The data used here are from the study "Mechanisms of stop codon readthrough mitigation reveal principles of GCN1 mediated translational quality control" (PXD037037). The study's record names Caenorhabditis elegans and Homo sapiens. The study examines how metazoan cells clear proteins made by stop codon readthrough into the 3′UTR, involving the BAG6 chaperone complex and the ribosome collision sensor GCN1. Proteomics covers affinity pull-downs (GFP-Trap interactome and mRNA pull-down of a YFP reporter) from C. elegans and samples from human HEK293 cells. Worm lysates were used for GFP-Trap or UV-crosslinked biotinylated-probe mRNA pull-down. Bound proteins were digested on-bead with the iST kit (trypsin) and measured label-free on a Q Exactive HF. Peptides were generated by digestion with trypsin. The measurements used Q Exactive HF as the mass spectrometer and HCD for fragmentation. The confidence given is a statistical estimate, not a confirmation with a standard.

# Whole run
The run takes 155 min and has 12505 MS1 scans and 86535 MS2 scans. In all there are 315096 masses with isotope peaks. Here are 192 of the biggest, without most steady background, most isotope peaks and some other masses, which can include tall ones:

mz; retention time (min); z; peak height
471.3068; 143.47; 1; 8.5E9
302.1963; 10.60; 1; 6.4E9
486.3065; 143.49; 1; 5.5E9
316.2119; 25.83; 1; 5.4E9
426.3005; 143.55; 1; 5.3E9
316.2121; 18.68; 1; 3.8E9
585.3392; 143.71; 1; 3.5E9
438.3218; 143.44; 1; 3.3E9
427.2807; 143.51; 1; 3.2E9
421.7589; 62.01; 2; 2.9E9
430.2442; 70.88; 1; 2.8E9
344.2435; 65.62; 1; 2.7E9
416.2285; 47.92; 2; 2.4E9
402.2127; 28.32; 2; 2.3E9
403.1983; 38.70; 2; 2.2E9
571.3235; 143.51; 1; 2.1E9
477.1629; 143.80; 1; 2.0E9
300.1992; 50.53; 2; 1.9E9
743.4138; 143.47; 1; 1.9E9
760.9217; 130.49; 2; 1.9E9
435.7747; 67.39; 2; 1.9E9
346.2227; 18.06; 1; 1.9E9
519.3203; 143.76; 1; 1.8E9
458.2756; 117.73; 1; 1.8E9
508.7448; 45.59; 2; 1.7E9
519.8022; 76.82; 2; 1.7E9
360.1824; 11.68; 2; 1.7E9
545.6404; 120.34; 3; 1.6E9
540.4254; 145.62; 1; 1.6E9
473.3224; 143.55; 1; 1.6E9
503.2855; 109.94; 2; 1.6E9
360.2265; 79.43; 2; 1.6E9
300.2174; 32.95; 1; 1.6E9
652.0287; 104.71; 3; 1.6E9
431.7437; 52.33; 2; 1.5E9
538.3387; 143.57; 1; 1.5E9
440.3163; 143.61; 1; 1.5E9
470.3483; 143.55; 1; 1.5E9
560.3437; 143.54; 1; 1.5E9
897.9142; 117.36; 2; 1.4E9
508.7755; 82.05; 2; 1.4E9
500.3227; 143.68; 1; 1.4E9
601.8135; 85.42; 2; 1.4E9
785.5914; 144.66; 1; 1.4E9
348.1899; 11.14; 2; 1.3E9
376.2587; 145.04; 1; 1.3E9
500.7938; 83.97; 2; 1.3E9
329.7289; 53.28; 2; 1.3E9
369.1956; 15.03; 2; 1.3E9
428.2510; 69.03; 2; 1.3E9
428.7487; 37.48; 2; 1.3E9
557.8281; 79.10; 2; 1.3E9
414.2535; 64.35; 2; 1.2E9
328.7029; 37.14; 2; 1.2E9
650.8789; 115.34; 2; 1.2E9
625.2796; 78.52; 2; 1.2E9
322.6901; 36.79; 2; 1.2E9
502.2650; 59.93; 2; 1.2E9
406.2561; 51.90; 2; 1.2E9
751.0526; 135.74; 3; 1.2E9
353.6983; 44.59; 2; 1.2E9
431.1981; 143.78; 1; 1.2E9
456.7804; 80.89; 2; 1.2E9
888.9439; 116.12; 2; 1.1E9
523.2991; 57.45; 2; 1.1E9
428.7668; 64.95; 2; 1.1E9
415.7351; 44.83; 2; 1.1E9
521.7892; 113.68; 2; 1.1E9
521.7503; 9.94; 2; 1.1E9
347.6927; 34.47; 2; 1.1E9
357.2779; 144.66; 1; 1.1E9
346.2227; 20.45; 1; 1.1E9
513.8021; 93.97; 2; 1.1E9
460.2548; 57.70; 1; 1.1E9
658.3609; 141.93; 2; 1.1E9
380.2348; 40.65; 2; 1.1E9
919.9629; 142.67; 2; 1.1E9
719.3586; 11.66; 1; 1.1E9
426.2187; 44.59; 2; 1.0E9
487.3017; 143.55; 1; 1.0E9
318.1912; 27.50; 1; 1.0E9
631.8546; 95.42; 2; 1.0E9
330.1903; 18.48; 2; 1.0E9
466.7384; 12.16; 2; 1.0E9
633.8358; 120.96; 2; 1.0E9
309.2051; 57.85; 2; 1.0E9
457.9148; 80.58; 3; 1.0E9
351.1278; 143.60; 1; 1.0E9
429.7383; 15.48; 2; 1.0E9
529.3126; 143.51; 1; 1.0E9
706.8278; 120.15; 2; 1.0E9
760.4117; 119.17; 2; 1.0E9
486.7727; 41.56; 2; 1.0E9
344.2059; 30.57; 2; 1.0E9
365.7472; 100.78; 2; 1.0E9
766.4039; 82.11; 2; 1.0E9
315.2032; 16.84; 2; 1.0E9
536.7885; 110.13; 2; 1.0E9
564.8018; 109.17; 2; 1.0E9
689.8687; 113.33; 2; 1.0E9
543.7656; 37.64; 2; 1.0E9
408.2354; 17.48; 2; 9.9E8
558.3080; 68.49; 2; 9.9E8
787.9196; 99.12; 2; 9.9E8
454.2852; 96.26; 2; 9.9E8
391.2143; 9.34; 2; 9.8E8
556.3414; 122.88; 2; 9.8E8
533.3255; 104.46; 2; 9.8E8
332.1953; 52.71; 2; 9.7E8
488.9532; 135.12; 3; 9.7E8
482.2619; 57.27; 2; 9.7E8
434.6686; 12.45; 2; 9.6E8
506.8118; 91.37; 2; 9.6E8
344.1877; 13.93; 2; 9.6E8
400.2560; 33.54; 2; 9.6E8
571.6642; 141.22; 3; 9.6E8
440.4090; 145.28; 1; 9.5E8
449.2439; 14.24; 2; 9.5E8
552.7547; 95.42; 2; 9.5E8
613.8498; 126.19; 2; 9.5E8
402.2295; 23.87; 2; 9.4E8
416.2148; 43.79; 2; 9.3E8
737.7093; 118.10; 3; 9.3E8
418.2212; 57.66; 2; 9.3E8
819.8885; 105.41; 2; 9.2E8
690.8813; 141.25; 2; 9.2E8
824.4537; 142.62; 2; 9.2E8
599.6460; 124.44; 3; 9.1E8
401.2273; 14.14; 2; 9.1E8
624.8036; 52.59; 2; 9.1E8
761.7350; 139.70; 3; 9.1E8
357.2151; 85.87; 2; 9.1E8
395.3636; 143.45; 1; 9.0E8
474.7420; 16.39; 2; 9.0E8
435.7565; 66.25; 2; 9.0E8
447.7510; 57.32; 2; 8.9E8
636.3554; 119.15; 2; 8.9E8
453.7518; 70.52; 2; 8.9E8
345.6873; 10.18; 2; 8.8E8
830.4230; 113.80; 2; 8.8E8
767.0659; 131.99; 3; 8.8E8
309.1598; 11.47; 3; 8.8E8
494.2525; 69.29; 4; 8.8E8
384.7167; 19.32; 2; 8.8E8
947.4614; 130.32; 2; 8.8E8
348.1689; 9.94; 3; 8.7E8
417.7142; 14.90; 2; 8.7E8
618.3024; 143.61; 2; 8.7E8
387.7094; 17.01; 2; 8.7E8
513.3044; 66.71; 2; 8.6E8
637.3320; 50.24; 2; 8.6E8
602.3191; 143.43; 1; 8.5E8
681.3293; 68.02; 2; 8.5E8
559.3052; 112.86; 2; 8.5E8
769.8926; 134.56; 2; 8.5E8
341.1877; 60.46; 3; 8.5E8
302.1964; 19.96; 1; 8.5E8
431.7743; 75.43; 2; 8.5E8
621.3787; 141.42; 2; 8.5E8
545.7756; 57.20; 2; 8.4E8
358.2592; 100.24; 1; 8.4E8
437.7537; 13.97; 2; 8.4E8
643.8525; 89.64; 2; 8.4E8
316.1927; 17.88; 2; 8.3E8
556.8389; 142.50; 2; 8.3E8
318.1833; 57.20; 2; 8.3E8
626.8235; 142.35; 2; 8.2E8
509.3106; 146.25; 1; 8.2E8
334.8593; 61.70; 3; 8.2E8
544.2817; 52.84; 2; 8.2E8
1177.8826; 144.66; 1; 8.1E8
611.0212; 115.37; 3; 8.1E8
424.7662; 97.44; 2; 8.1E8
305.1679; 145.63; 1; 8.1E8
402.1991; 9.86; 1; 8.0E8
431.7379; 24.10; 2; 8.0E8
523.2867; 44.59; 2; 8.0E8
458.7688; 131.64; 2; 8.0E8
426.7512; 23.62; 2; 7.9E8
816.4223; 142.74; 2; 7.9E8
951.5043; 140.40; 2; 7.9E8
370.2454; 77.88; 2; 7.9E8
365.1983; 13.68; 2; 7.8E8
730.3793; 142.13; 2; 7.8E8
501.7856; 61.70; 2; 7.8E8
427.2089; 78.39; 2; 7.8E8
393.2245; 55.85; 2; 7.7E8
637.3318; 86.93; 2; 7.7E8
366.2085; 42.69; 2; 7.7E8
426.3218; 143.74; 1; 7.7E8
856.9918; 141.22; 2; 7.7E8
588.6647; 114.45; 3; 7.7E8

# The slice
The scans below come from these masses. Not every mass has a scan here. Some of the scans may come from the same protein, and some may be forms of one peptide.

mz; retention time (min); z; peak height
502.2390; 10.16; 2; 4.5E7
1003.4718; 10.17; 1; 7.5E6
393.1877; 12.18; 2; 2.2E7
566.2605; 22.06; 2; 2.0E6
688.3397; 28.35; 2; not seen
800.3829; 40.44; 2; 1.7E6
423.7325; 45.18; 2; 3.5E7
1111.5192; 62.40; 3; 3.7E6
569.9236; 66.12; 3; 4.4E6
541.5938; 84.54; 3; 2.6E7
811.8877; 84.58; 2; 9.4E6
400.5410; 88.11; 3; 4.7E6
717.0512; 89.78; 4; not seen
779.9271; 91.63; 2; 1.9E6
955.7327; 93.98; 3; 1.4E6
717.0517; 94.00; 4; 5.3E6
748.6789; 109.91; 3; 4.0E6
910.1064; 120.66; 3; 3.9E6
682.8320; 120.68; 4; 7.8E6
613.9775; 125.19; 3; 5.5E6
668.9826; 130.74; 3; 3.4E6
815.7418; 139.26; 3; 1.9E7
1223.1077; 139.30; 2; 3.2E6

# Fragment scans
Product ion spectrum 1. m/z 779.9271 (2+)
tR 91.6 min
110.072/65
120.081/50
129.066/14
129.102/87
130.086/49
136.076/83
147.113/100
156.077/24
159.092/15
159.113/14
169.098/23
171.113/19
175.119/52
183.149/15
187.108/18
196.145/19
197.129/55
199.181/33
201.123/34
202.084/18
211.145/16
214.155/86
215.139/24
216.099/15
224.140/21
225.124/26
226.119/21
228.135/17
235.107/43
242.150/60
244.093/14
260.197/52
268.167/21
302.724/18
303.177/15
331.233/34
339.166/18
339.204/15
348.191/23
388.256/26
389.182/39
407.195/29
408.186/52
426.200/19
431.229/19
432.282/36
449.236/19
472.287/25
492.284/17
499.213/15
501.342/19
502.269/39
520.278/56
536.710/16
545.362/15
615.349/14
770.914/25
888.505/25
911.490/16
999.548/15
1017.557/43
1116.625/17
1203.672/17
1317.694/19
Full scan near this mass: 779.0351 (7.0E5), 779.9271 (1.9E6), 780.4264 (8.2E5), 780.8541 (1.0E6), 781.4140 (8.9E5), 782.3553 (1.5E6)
Annotation: y1 147.113; y2 260.197; y3 388.256; y4 501.342; y9 1017.557; y10 1116.625; y12 1317.694; b2 242.150; y1-H2O 129.102; y1-NH3 130.086; y9-H2O 999.548; b2-H2O 224.140; b2-NH3 225.124; b3-NH3 339.166; b4-NH3 426.200; a2 214.155; parent-H2O 2+ 770.914
Peptide: QLNSVETTNALQLK
Reliability: 0.99
Source protein: Transposase (CELE_H10E21.1, C7IVR7)

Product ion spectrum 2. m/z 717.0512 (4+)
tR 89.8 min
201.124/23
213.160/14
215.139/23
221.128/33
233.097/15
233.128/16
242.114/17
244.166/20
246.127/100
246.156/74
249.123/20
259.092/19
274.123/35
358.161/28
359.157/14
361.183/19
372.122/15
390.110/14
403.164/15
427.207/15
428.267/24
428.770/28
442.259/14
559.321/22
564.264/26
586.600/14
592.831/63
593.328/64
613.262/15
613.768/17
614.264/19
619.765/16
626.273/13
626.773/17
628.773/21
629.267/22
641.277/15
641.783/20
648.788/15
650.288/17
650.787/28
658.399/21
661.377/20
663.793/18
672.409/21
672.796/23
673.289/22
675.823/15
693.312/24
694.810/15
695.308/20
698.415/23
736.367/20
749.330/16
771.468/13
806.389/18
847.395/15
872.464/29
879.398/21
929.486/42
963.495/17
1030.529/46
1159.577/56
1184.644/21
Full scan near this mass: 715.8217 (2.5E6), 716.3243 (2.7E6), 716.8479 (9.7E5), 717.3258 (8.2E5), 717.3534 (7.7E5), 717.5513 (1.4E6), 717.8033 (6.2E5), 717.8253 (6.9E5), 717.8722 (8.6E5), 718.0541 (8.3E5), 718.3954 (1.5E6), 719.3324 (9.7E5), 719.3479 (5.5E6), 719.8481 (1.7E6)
Annotation: y3 427.207; y4 564.264; y5 693.312; y6 806.389; y11 2+ 675.823; y12 2+ 749.330; y14 2+ 879.398; y14 3+ 586.600; y21 4+ 619.765; y4-NH3 2+ 274.123; y14-CH4SO 2+ 847.395; b3-H2O 372.122; a2 233.097
Peptide: EMEEVC(+57.02)GGDTPYM(+15.99)STNELLEHHDR
Reliability: 0.90
Source protein: GB1/RHD3-type G domain-containing protein (atln-1, Q9BMU4)

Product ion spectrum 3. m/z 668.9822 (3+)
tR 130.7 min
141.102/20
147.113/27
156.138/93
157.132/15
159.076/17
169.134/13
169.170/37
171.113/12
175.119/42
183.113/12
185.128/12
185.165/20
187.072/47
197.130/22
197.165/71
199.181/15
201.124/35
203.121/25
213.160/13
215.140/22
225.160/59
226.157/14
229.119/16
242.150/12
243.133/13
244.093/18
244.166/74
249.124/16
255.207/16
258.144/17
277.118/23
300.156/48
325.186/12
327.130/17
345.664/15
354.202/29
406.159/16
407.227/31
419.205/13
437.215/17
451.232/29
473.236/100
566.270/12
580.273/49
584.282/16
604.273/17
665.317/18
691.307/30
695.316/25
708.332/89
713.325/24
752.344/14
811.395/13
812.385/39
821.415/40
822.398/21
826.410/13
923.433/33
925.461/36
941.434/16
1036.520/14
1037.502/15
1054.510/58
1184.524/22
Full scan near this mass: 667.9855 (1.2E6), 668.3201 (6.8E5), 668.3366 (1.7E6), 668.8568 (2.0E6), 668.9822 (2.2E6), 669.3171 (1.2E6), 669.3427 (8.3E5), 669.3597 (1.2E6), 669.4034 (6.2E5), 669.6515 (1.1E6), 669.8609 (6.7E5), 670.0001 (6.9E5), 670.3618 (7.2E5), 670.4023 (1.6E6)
Annotation: y1 175.119; y3 451.232; y4 580.273; y5 708.332; y6 821.415; b2 229.119; b3 300.156; b4 437.215; b5 584.282; b6 713.325; b7 826.410; b8 941.434; b10 1184.524; y5-NH3 691.307; y5-H2O 2+ 345.664; b4-H2O 419.205; b5-H2O 566.270; b6-H2O 695.316; b8-H2O 923.433; a2 201.124; int(EFE) 406.159
Peptide: EVAHFEIDNELQEFER
Reliability: 0.99
Source protein: Alpha,alpha-trehalose-phosphate synthase [UDP-forming] 2 (tps-2, O45380)

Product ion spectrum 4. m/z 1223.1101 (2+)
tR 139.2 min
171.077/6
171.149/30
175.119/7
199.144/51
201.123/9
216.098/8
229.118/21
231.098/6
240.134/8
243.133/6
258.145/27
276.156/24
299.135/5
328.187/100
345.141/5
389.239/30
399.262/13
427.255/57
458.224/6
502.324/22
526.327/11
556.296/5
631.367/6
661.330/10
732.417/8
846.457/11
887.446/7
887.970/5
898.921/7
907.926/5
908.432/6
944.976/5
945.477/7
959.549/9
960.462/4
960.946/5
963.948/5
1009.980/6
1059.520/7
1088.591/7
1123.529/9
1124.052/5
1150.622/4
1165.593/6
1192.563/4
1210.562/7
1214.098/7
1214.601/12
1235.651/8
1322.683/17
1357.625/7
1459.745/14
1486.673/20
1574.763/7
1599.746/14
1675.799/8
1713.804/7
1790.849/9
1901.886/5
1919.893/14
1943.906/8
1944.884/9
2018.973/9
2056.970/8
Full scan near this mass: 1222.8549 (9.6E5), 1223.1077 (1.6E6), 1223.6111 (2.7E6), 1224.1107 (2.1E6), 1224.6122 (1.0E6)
Annotation: y2 276.156; y3 389.239; y4 502.324; y5 631.367; y6 732.417; y7 846.457; y8 959.549; y9 1088.591; y10 1235.651; y11 1322.683; y12 1459.745; y13 1574.763; y14 1675.799; y15 1790.849; y16 1919.893; y17 2018.973; y17 2+ 1009.980; y18 2+ 1059.520; y19 2+ 1124.052; b2 199.144; b3 328.187; b4 427.255; b5 526.327; b10 1123.529; b11 1210.562; b12 1357.625; b13 1486.673; b14 1599.746; b15 1713.804; b16 2+ 907.926; b17 1943.906; b18 2056.970; y2-H2O 258.145; y16-H2O 1901.886; b11-H2O 1192.563; b16-H2O 2+ 898.921; b17-NH3 2+ 963.948; a2 171.149; a4 399.262; parent-H2O 2+ 1214.098; parent-NH3 2+ 1214.601; int(VE-CO) 201.123; int(NT) 216.098; int(VE) 229.118; int(TE) 231.098; int(EL) 243.133; int(NTE) 345.141; int(ELNT) 458.224; b16 2+ isotope 908.432
Peptide: VVEVVEDTDHSFELNTELLEK
Reliability: 0.99
Source protein: GB1/RHD3-type G domain-containing protein (atln-1, Q9BMU4)

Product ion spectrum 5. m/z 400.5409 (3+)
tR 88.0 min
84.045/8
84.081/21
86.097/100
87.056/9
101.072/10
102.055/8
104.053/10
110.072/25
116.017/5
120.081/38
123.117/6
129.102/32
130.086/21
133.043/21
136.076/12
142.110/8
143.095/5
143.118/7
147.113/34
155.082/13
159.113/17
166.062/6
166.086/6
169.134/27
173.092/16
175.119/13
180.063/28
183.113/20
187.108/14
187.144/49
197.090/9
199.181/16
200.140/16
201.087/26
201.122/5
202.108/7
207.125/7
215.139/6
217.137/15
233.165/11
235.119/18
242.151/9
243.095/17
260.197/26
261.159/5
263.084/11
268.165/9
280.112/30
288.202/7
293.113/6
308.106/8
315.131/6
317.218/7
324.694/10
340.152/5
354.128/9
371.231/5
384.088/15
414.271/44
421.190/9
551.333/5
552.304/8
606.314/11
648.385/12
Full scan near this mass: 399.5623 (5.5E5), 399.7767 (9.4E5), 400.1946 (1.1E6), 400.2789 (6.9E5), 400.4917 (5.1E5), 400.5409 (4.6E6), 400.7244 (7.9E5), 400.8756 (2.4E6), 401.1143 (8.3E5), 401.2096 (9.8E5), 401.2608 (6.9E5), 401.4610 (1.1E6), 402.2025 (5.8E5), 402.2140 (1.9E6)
Annotation: y1 147.113; y2 260.197; y3 317.218; y3 2+ 159.113; y4 414.271; y5 551.333; y6 648.385; y6 2+ 324.694; b2 308.106; b3 421.190; y1-H2O 129.102; y1-NH3 130.086; a1 133.043; a2 280.112; int(PG) 155.082; int(PH-CO) 207.125; int(FL-CO) 233.165; int(PH) 235.119; int(FL) 261.159; int(PGL) 268.165; immonium K-NH3 84.081; immonium L/I 86.097; immonium M 104.053; immonium H 110.072; immonium F 120.081
Peptide: C(+57.02)FLMPHPGLK
Reliability: 0.99
Source protein: GB1/RHD3-type G domain-containing protein (atln-1, Q9BMU4)

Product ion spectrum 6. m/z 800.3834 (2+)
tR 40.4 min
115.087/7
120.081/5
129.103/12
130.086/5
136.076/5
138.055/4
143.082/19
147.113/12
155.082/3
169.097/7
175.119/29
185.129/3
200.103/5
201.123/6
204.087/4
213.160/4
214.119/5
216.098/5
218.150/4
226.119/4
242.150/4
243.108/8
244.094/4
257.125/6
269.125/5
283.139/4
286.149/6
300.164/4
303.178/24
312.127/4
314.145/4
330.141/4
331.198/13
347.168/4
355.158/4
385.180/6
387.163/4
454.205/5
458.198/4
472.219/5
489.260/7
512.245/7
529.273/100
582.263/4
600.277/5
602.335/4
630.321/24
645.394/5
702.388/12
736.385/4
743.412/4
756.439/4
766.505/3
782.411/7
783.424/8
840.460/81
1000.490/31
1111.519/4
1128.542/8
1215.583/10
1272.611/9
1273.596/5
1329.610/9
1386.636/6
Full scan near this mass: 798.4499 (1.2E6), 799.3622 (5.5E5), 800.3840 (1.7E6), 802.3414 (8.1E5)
Annotation: y1 175.119; y2 303.178; y4 529.273; y5 630.321; y6 743.412; y7 840.460; y8 1000.490; y9 1128.542; y10 1215.583; y11 1272.611; y12 1329.610; y13 1386.636; b2 143.082; b3 214.119; b6 385.180; b7 472.219; b8 600.277; y2-NH3 286.149; y4-NH3 512.245; y9-NH3 1111.519; b7-H2O 454.205; b8-H2O 582.263; a2 115.087; int(AAG) 200.103; int(SQ) 216.098; int(AGGG) 243.108; int(AAGG) 257.125; int(GGSQ) 330.141
Peptide: AAAGGGSQC(+57.02)PLTPEQR
Reliability: 0.99
Source protein: Probable holocytochrome-c-type synthase (cchl-1, P53703)

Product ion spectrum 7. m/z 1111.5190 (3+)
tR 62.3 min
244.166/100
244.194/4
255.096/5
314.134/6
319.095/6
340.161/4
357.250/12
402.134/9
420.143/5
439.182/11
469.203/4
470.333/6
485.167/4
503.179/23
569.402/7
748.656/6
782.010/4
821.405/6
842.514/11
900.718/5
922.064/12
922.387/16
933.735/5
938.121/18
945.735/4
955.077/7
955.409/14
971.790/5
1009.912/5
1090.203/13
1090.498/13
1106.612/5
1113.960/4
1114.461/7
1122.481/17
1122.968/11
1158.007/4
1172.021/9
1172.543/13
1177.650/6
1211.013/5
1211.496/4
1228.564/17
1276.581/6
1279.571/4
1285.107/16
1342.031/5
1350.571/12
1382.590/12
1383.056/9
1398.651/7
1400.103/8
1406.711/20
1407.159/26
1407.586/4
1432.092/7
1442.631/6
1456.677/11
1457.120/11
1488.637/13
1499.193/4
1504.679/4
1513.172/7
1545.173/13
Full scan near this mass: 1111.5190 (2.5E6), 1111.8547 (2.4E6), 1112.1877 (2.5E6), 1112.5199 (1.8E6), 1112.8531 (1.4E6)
Annotation: y2 244.166; y3 357.250; y4 470.333; y5 569.402; y10 1106.612; y11 1177.650; b2 319.095; b3 420.143; b16 2+ 1009.912; b18 2+ 1113.960; b20 2+ 1211.013; b23 2+ 1382.590; b24 2+ 1432.092; b25 2+ 1488.637; b26 2+ 1545.173; y21-NH3 2+ 1228.564; y22-H2O 2+ 1285.107; y26-NH3 2+ 1499.193; b2-CH4SO 255.096; b3-H2O 402.134; b4-H2O 503.179; int(PQN) 340.161; int(PQNE) 469.203; b18 2+ isotope 1114.461
Peptide: (+42.01)-M(+15.99)ETTPQNEHNEHQQQQHAGHVEDVLLPK
Reliability: 0.90
Source protein: GB1/RHD3-type G domain-containing protein (atln-1, Q9BMU4)

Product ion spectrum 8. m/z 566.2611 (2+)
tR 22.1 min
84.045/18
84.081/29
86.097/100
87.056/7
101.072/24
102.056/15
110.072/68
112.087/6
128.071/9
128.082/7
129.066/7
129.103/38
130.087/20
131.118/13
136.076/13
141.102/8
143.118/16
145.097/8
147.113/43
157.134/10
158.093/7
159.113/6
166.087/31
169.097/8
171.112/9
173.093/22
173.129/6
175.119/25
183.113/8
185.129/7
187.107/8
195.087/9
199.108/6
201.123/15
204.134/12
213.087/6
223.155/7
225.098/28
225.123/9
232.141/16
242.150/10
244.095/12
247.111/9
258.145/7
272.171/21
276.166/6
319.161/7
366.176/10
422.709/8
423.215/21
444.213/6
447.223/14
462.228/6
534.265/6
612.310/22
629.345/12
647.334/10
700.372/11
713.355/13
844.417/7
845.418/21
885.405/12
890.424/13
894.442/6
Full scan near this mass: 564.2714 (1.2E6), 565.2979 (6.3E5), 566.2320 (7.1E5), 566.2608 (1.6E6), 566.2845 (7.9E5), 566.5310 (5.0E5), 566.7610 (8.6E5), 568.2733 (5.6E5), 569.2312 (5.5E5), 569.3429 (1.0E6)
Annotation: y1 175.119; y2 232.141; y4 444.213; y6 612.310; y7 713.355; y9 885.405; b2 247.111; y1-NH3 158.093; b2-CH4SO 183.113; immonium R-NH3 112.087
Peptide: VM(+15.99)GDTPAPDGR
Reliability: 0.90
Source protein: Alpha,alpha-trehalose-phosphate synthase [UDP-forming] 2 (tps-2, O45380)

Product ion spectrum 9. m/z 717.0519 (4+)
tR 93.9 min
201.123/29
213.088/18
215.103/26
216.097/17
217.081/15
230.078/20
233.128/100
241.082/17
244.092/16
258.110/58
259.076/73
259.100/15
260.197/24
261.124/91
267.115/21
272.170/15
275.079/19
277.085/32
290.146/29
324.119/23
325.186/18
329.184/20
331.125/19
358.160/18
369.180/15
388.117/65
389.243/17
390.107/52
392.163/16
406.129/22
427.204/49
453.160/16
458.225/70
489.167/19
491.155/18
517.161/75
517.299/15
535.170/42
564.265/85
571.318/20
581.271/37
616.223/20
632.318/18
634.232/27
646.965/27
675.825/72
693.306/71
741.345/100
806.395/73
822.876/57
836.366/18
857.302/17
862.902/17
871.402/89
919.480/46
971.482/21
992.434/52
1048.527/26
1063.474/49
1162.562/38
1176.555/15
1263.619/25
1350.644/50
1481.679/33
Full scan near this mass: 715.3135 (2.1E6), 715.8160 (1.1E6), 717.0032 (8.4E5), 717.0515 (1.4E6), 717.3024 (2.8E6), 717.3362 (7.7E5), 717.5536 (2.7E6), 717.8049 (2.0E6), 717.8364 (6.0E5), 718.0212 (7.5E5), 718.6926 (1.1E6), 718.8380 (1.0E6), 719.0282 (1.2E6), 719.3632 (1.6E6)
The same precursor as scan 2, but 4 min later. A modification may sit on another residue here, which would move the fragments between the two sites. The peaks in common include scan 2's y3, y4, y5, y6 and y11 2+.
Annotation: y2 290.146; y3 427.204; y4 564.265; y5 693.306; y6 806.395; y7 919.480; y8 1048.527; y9 1162.562; y10 1263.619; y11 1350.644; y11 2+ 675.825; y12 1481.679; y12 2+ 741.345; y13 2+ 822.876; y14 2+ 871.402; y14 3+ 581.271; b2 277.085; b3 406.129; b4 535.170; b2-CH4SO 213.088; b2-H2O 259.076; b3-H2O 388.117; b4-H2O 517.161; b5-H2O 616.223; int(TN) 216.097; int(DT) 217.081; int(GGD) 230.078; int(PY-CO) 233.128; int(NE) 244.092; int(PY) 261.124; int(C(+57.02)GG) 275.079; int(GGDT) 331.125; int(EEV) 358.160; int(C(+57.02)GGD) 390.107; int(PYM) 392.163; int(TNEL) 458.225
Peptide: EM(+15.99)EEVC(+57.02)GGDTPYMSTNELLEHHDR
Reliability: 0.99
Source protein: GB1/RHD3-type G domain-containing protein (atln-1, Q9BMU4)

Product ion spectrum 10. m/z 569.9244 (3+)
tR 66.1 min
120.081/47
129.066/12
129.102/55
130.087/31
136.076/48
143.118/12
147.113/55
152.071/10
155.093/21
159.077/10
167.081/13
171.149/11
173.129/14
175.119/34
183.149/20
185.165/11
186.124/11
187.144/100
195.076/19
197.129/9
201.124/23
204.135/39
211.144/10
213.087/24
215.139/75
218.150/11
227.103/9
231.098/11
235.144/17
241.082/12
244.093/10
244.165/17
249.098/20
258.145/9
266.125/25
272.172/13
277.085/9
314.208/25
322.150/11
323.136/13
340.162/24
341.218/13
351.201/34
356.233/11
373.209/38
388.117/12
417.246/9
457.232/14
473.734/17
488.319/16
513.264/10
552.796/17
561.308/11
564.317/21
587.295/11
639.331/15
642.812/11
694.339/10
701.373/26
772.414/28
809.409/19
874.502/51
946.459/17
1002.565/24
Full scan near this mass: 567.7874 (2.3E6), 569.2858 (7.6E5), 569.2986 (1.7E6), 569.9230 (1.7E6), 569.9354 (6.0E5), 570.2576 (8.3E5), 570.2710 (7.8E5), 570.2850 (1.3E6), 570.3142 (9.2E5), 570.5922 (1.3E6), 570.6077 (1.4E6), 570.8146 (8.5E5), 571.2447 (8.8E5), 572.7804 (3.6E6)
Annotation: y1 147.113; y2 204.135; y3 351.201; y7 809.409; y8 946.459; y8 2+ 473.734; y10 2+ 587.295; y1-H2O 129.102; y1-NH3 130.087; y2-H2O 186.124; y11-H2O 2+ 642.812; b2-H2O 241.082; b3-H2O 388.117; a2 231.098; immonium F 120.081
Peptide: EEM(+15.99)ENIHSEEIFGK
Reliability: 0.90
Source protein: ELKS/RAB6-interacting/CAST family member 2 (CELE_F20C5.6, G5EFF2)

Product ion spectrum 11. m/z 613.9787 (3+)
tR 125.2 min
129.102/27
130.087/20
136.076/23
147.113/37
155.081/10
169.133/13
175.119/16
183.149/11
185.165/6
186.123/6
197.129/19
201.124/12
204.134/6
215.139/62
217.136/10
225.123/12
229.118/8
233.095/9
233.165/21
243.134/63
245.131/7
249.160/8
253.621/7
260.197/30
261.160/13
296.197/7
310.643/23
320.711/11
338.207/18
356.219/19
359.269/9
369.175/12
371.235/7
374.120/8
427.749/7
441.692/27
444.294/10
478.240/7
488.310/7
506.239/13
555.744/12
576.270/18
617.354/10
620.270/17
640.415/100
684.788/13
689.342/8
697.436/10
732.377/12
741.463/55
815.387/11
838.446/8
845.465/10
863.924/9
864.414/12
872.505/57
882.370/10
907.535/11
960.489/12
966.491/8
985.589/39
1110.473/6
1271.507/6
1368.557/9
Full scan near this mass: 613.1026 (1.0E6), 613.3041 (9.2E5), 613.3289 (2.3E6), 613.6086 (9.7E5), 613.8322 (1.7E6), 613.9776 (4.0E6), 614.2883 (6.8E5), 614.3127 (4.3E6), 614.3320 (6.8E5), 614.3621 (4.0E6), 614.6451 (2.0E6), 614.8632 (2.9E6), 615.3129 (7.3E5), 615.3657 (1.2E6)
Annotation: y1 147.113; y2 260.197; y3 359.269; y4 488.310; y5 617.354; y6 732.377; y7 845.465; y8 960.489; y14 2+ 815.387; y15 2+ 863.924; y1-H2O 129.102; y1-NH3 130.087; a2 183.149
Peptide: IPGVDHNFDLDEEVLK
Reliability: 0.99
Source protein: Serine aminopeptidase S33 domain-containing protein (C50B6.9, O17690)
Looks chimeric with: ELLMTPVVVAR (2+, m/z 614.36): y1 175.119; b2 243.134; b3 356.219; y4 444.294; y6 640.415; y7 741.463; y8 872.505; y9 985.589

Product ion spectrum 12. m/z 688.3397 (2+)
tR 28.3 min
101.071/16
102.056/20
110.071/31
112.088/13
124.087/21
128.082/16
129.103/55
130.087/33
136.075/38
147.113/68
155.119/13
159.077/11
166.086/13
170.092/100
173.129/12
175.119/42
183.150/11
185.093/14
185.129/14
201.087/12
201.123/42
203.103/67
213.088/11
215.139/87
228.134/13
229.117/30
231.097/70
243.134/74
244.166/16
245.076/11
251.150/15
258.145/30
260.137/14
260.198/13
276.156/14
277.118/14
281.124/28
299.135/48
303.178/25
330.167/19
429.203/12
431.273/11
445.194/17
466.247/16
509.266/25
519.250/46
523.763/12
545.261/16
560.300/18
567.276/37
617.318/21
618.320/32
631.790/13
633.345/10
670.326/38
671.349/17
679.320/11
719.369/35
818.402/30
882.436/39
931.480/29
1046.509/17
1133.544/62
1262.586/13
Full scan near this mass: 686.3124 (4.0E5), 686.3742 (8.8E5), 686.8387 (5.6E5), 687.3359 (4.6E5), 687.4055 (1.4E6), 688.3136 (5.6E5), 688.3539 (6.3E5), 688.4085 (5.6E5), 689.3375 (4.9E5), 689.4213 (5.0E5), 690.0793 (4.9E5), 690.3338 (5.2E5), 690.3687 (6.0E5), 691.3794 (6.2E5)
Annotation: y1 147.113; y3 431.273; y6 818.402; y7 931.480; y7 2+ 466.247; y8 1046.509; y8 2+ 523.763; y9 1133.544; y9 2+ 567.276; y10 1262.586; y10 2+ 631.790; b2 243.134; b3 330.167; b4 445.194; y1-H2O 129.103; y1-NH3 130.087; y2-NH3 258.145; y5-H2O 671.349; a2 215.139; immonium Q 101.071; immonium E 102.056; immonium R-NH3 112.088
Peptide: LESDLEEERQK
Reliability: 0.99
Source protein: ELKS/RAB6-interacting/CAST family member 2 (CELE_F20C5.6, G5EFF2)

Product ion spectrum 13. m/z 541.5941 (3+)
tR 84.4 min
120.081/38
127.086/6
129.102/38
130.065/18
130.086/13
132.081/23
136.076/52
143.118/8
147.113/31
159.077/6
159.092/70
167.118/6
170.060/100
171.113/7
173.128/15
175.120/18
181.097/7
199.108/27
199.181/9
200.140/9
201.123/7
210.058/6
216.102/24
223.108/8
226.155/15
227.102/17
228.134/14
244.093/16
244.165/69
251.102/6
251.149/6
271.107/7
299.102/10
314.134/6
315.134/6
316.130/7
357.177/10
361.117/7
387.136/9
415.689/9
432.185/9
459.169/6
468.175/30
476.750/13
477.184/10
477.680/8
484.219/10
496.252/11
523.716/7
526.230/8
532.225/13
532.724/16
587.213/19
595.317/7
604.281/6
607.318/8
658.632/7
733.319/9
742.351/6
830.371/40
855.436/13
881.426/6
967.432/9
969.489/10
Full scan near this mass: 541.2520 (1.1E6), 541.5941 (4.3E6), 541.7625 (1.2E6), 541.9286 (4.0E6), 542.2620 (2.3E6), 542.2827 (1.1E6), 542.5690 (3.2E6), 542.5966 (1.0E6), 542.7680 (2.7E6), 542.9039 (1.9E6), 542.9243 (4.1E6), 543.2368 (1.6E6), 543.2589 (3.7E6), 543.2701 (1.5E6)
Annotation: y1 147.113; y2 244.165; y5 604.281; y6 733.319; y7 830.371; y7 2+ 415.689; y8 967.432; y8 2+ 484.219; b2 316.130; y1-H2O 129.102; y1-NH3 130.086; y2-H2O 226.155; b4-NH3 526.230; int(ENL) 357.177; int(EC(+57.02)A) 361.117; int(PEC(+57.02)) 387.136; int(PEC(+57.02)AE) 587.213; immonium W 159.092
Peptide: WENLLHPEC(+57.02)AEPK
Reliability: 0.99
Source protein: Probable holocytochrome-c-type synthase (cchl-1, P53703)

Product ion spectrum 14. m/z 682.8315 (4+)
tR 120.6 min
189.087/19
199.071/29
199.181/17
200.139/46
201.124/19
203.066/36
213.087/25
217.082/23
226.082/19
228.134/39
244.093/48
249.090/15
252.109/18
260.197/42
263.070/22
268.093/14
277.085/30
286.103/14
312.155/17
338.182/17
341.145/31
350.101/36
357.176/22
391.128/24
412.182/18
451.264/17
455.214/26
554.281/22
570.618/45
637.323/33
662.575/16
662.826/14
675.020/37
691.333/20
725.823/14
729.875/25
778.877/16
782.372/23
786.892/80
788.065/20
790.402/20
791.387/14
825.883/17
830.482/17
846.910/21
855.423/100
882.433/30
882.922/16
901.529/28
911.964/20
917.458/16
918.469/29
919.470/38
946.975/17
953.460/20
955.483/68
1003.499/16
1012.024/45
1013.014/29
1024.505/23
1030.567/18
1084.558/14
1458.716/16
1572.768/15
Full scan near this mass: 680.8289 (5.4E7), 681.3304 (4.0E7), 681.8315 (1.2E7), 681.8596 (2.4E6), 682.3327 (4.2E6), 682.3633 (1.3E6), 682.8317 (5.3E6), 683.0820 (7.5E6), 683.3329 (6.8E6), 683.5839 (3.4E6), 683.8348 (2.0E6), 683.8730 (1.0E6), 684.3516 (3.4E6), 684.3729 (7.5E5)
Annotation: y2 260.197; y6 830.482; y7 901.529; y7 2+ 451.264; y8 1030.567; y10 2+ 637.323; y12 1458.716; y12 2+ 729.875; y13 1572.768; y13 2+ 786.892; y14 2+ 855.423; y14 3+ 570.618; y15 2+ 911.964; y16 2+ 955.483; y17 2+ 1012.024; y17 3+ 675.020; b2 203.066; b3 350.101; y14-NH3 2+ 846.910; y16-NH3 2+ 946.975; y17-NH3 2+ 1003.499; b3-CH4SO 286.103; int(NI-CO) 200.139; int(IS) 201.124; int(EN-H2O) 226.082; int(NI) 228.134; int(EN) 244.093; int(M(+15.99)E-CO) 249.090; int(HN) 252.109; int(DM(+15.99)) 263.070; int(M(+15.99)E) 277.085; int(SIH) 338.182; int(ENI) 357.176; int(M(+15.99)EN) 391.128
Peptide: SDM(+15.99)ENIISIHNANNEEAWREVLK
Reliability: 0.99
Source protein: Probable holocytochrome-c-type synthase (cchl-1, P53703)

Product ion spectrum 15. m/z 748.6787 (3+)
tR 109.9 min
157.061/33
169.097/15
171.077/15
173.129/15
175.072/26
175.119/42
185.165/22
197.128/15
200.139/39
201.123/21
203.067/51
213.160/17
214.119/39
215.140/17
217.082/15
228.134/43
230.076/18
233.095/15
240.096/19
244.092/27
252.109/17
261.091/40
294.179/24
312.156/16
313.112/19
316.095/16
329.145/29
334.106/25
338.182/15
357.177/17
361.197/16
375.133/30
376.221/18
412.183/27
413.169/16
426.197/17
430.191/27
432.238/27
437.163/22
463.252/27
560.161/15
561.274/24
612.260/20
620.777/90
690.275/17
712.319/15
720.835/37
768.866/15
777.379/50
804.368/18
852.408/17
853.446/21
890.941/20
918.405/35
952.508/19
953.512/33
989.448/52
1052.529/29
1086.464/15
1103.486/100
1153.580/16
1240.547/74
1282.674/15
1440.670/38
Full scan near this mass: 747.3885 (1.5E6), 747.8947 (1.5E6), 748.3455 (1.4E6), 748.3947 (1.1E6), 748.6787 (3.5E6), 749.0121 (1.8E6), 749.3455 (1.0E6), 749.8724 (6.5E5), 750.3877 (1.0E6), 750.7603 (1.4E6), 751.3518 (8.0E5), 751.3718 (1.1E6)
Annotation: y1 175.119; y2 361.197; y3 432.238; y4 561.274; y6 804.368; y7 918.405; y8 989.448; y9 1103.486; y10 1240.547; y10 2+ 620.777; y12 1440.670; y12 2+ 720.835; y13 2+ 777.379; y15 2+ 890.941; b2 203.067; b3 334.106; b6 690.275; y9-NH3 1086.464; y10-NH3 2+ 612.260; y12-NH3 2+ 712.319; y13-NH3 2+ 768.866; b3-H2O 316.095; b5-NH3 560.161; a2 175.072; int(IS-CO) 173.129; int(NI-CO) 200.139; int(IS) 201.123; int(NI) 228.134; int(ME-CO) 233.095; int(EN) 244.092; int(HN) 252.109; int(ME) 261.091; int(SIH) 338.182; int(ENI) 357.177; int(MEN) 375.133
Peptide: SDMENIISIHNANNEEAWR as its M+1 isotope
Reliability: 0.99
Source protein: Probable holocytochrome-c-type synthase (cchl-1, P53703)

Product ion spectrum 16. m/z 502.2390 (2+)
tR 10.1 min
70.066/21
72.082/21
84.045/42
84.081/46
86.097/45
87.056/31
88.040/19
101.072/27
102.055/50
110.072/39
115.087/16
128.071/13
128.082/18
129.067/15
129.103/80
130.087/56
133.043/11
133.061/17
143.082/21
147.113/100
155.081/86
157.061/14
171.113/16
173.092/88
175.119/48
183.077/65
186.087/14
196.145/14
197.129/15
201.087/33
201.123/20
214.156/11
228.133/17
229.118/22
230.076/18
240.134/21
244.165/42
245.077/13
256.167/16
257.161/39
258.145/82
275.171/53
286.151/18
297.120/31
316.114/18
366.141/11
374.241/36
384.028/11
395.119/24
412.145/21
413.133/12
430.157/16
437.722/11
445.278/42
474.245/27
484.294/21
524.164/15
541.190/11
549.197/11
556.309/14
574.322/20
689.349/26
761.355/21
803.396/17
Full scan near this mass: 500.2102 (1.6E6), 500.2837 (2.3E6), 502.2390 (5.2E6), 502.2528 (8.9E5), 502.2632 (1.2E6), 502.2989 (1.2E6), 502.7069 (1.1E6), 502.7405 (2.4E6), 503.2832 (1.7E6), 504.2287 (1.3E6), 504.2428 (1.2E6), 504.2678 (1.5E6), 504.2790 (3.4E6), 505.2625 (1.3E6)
Annotation: y1 147.113; y2 275.171; y3 374.241; y4 445.278; y5 574.322; y6 689.349; y7 803.396; y8 2+ 437.722; b2 201.087; b4 430.157; y1-H2O 129.103; y1-NH3 130.087; y2-H2O 257.161; y2-NH3 258.145; y5-H2O 556.309; b2-H2O 183.077; b3-H2O 297.120; b4-H2O 412.145; b4-NH3 413.133; b5-H2O 541.190; a1 102.055; a2 173.092; int(AV) 171.113; int(AN) 186.087; int(VQ) 228.133; int(ND) 230.076; int(DE) 245.077; int(DEA) 316.114; immonium V 72.082; immonium E-H2O 84.045; immonium K-NH3 84.081; immonium N 87.056; immonium D 88.040; immonium Q 101.072
Peptide: EANDEAVQK
Reliability: 0.99
Source protein: CUB domain-containing protein (CELE_H34I24.2, O76672)

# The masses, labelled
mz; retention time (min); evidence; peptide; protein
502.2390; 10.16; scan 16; EANDEAVQK; CUB domain-containing protein (O76672)
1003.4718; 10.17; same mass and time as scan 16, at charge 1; EANDEAVQK; CUB domain-containing protein (O76672)
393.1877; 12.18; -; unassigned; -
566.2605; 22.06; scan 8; VM(+15.99)GDTPAPDGR; tps-2
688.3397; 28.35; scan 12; LESDLEEERQK; ELKS/RAB6-interacting/CAST family member 2 (G5EFF2)
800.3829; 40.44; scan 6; AAAGGGSQC(+57.02)PLTPEQR; cchl-1
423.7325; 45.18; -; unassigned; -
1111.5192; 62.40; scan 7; (+42.01)-M(+15.99)ETTPQNEHNEHQQQQHAGHVEDVLLPK; atln-1
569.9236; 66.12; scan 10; EEM(+15.99)ENIHSEEIFGK; ELKS/RAB6-interacting/CAST family member 2 (G5EFF2)
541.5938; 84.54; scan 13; WENLLHPEC(+57.02)AEPK; cchl-1
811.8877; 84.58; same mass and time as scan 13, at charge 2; WENLLHPEC(+57.02)AEPK; cchl-1
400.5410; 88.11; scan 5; C(+57.02)FLMPHPGLK; atln-1
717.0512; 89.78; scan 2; EMEEVC(+57.02)GGDTPYM(+15.99)STNELLEHHDR; atln-1
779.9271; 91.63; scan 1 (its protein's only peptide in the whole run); QLNSVETTNALQLK; Transposase (C7IVR7) (rests on one peptide)
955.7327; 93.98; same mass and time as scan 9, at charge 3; EM(+15.99)EEVC(+57.02)GGDTPYMSTNELLEHHDR; atln-1
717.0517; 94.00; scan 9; EM(+15.99)EEVC(+57.02)GGDTPYMSTNELLEHHDR; atln-1
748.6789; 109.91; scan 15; SDMENIISIHNANNEEAWR as its M+1 isotope; cchl-1
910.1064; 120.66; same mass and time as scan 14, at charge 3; SDM(+15.99)ENIISIHNANNEEAWREVLK; cchl-1
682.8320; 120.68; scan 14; SDM(+15.99)ENIISIHNANNEEAWREVLK; cchl-1
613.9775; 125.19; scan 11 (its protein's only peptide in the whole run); IPGVDHNFDLDEEVLK; C50B6.9 (rests on one peptide)
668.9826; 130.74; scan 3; EVAHFEIDNELQEFER; tps-2
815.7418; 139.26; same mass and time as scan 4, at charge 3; VVEVVEDTDHSFELNTELLEK; atln-1
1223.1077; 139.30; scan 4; VVEVVEDTDHSFELNTELLEK; atln-1

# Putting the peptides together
- Scans 2, 4, 5, 7 and 9: 4 peptides of GB1/RHD3-type G domain-containing protein (atln-1, Q9BMU4). These scans cover residues 1-28, 35-55, 277-286 and 381-404 of its 573 residues.
- Scans 3 and 8: 2 peptides of Alpha,alpha-trehalose-phosphate synthase [UDP-forming] 2 (tps-2, O45380). These scans cover residues 573-583 and 866-881 of its 1229 residues.
- Scans 6, 13, 14 and 15: 4 peptides of Probable holocytochrome-c-type synthase (cchl-1, P53703). These scans cover residues 28-43 and 134-169 of its 280 residues.
- Scans 10 and 12: 2 peptides of ELKS/RAB6-interacting/CAST family member 2 (CELE_F20C5.6, G5EFF2). These scans cover residues 108-121 and 174-184 of its 348 residues.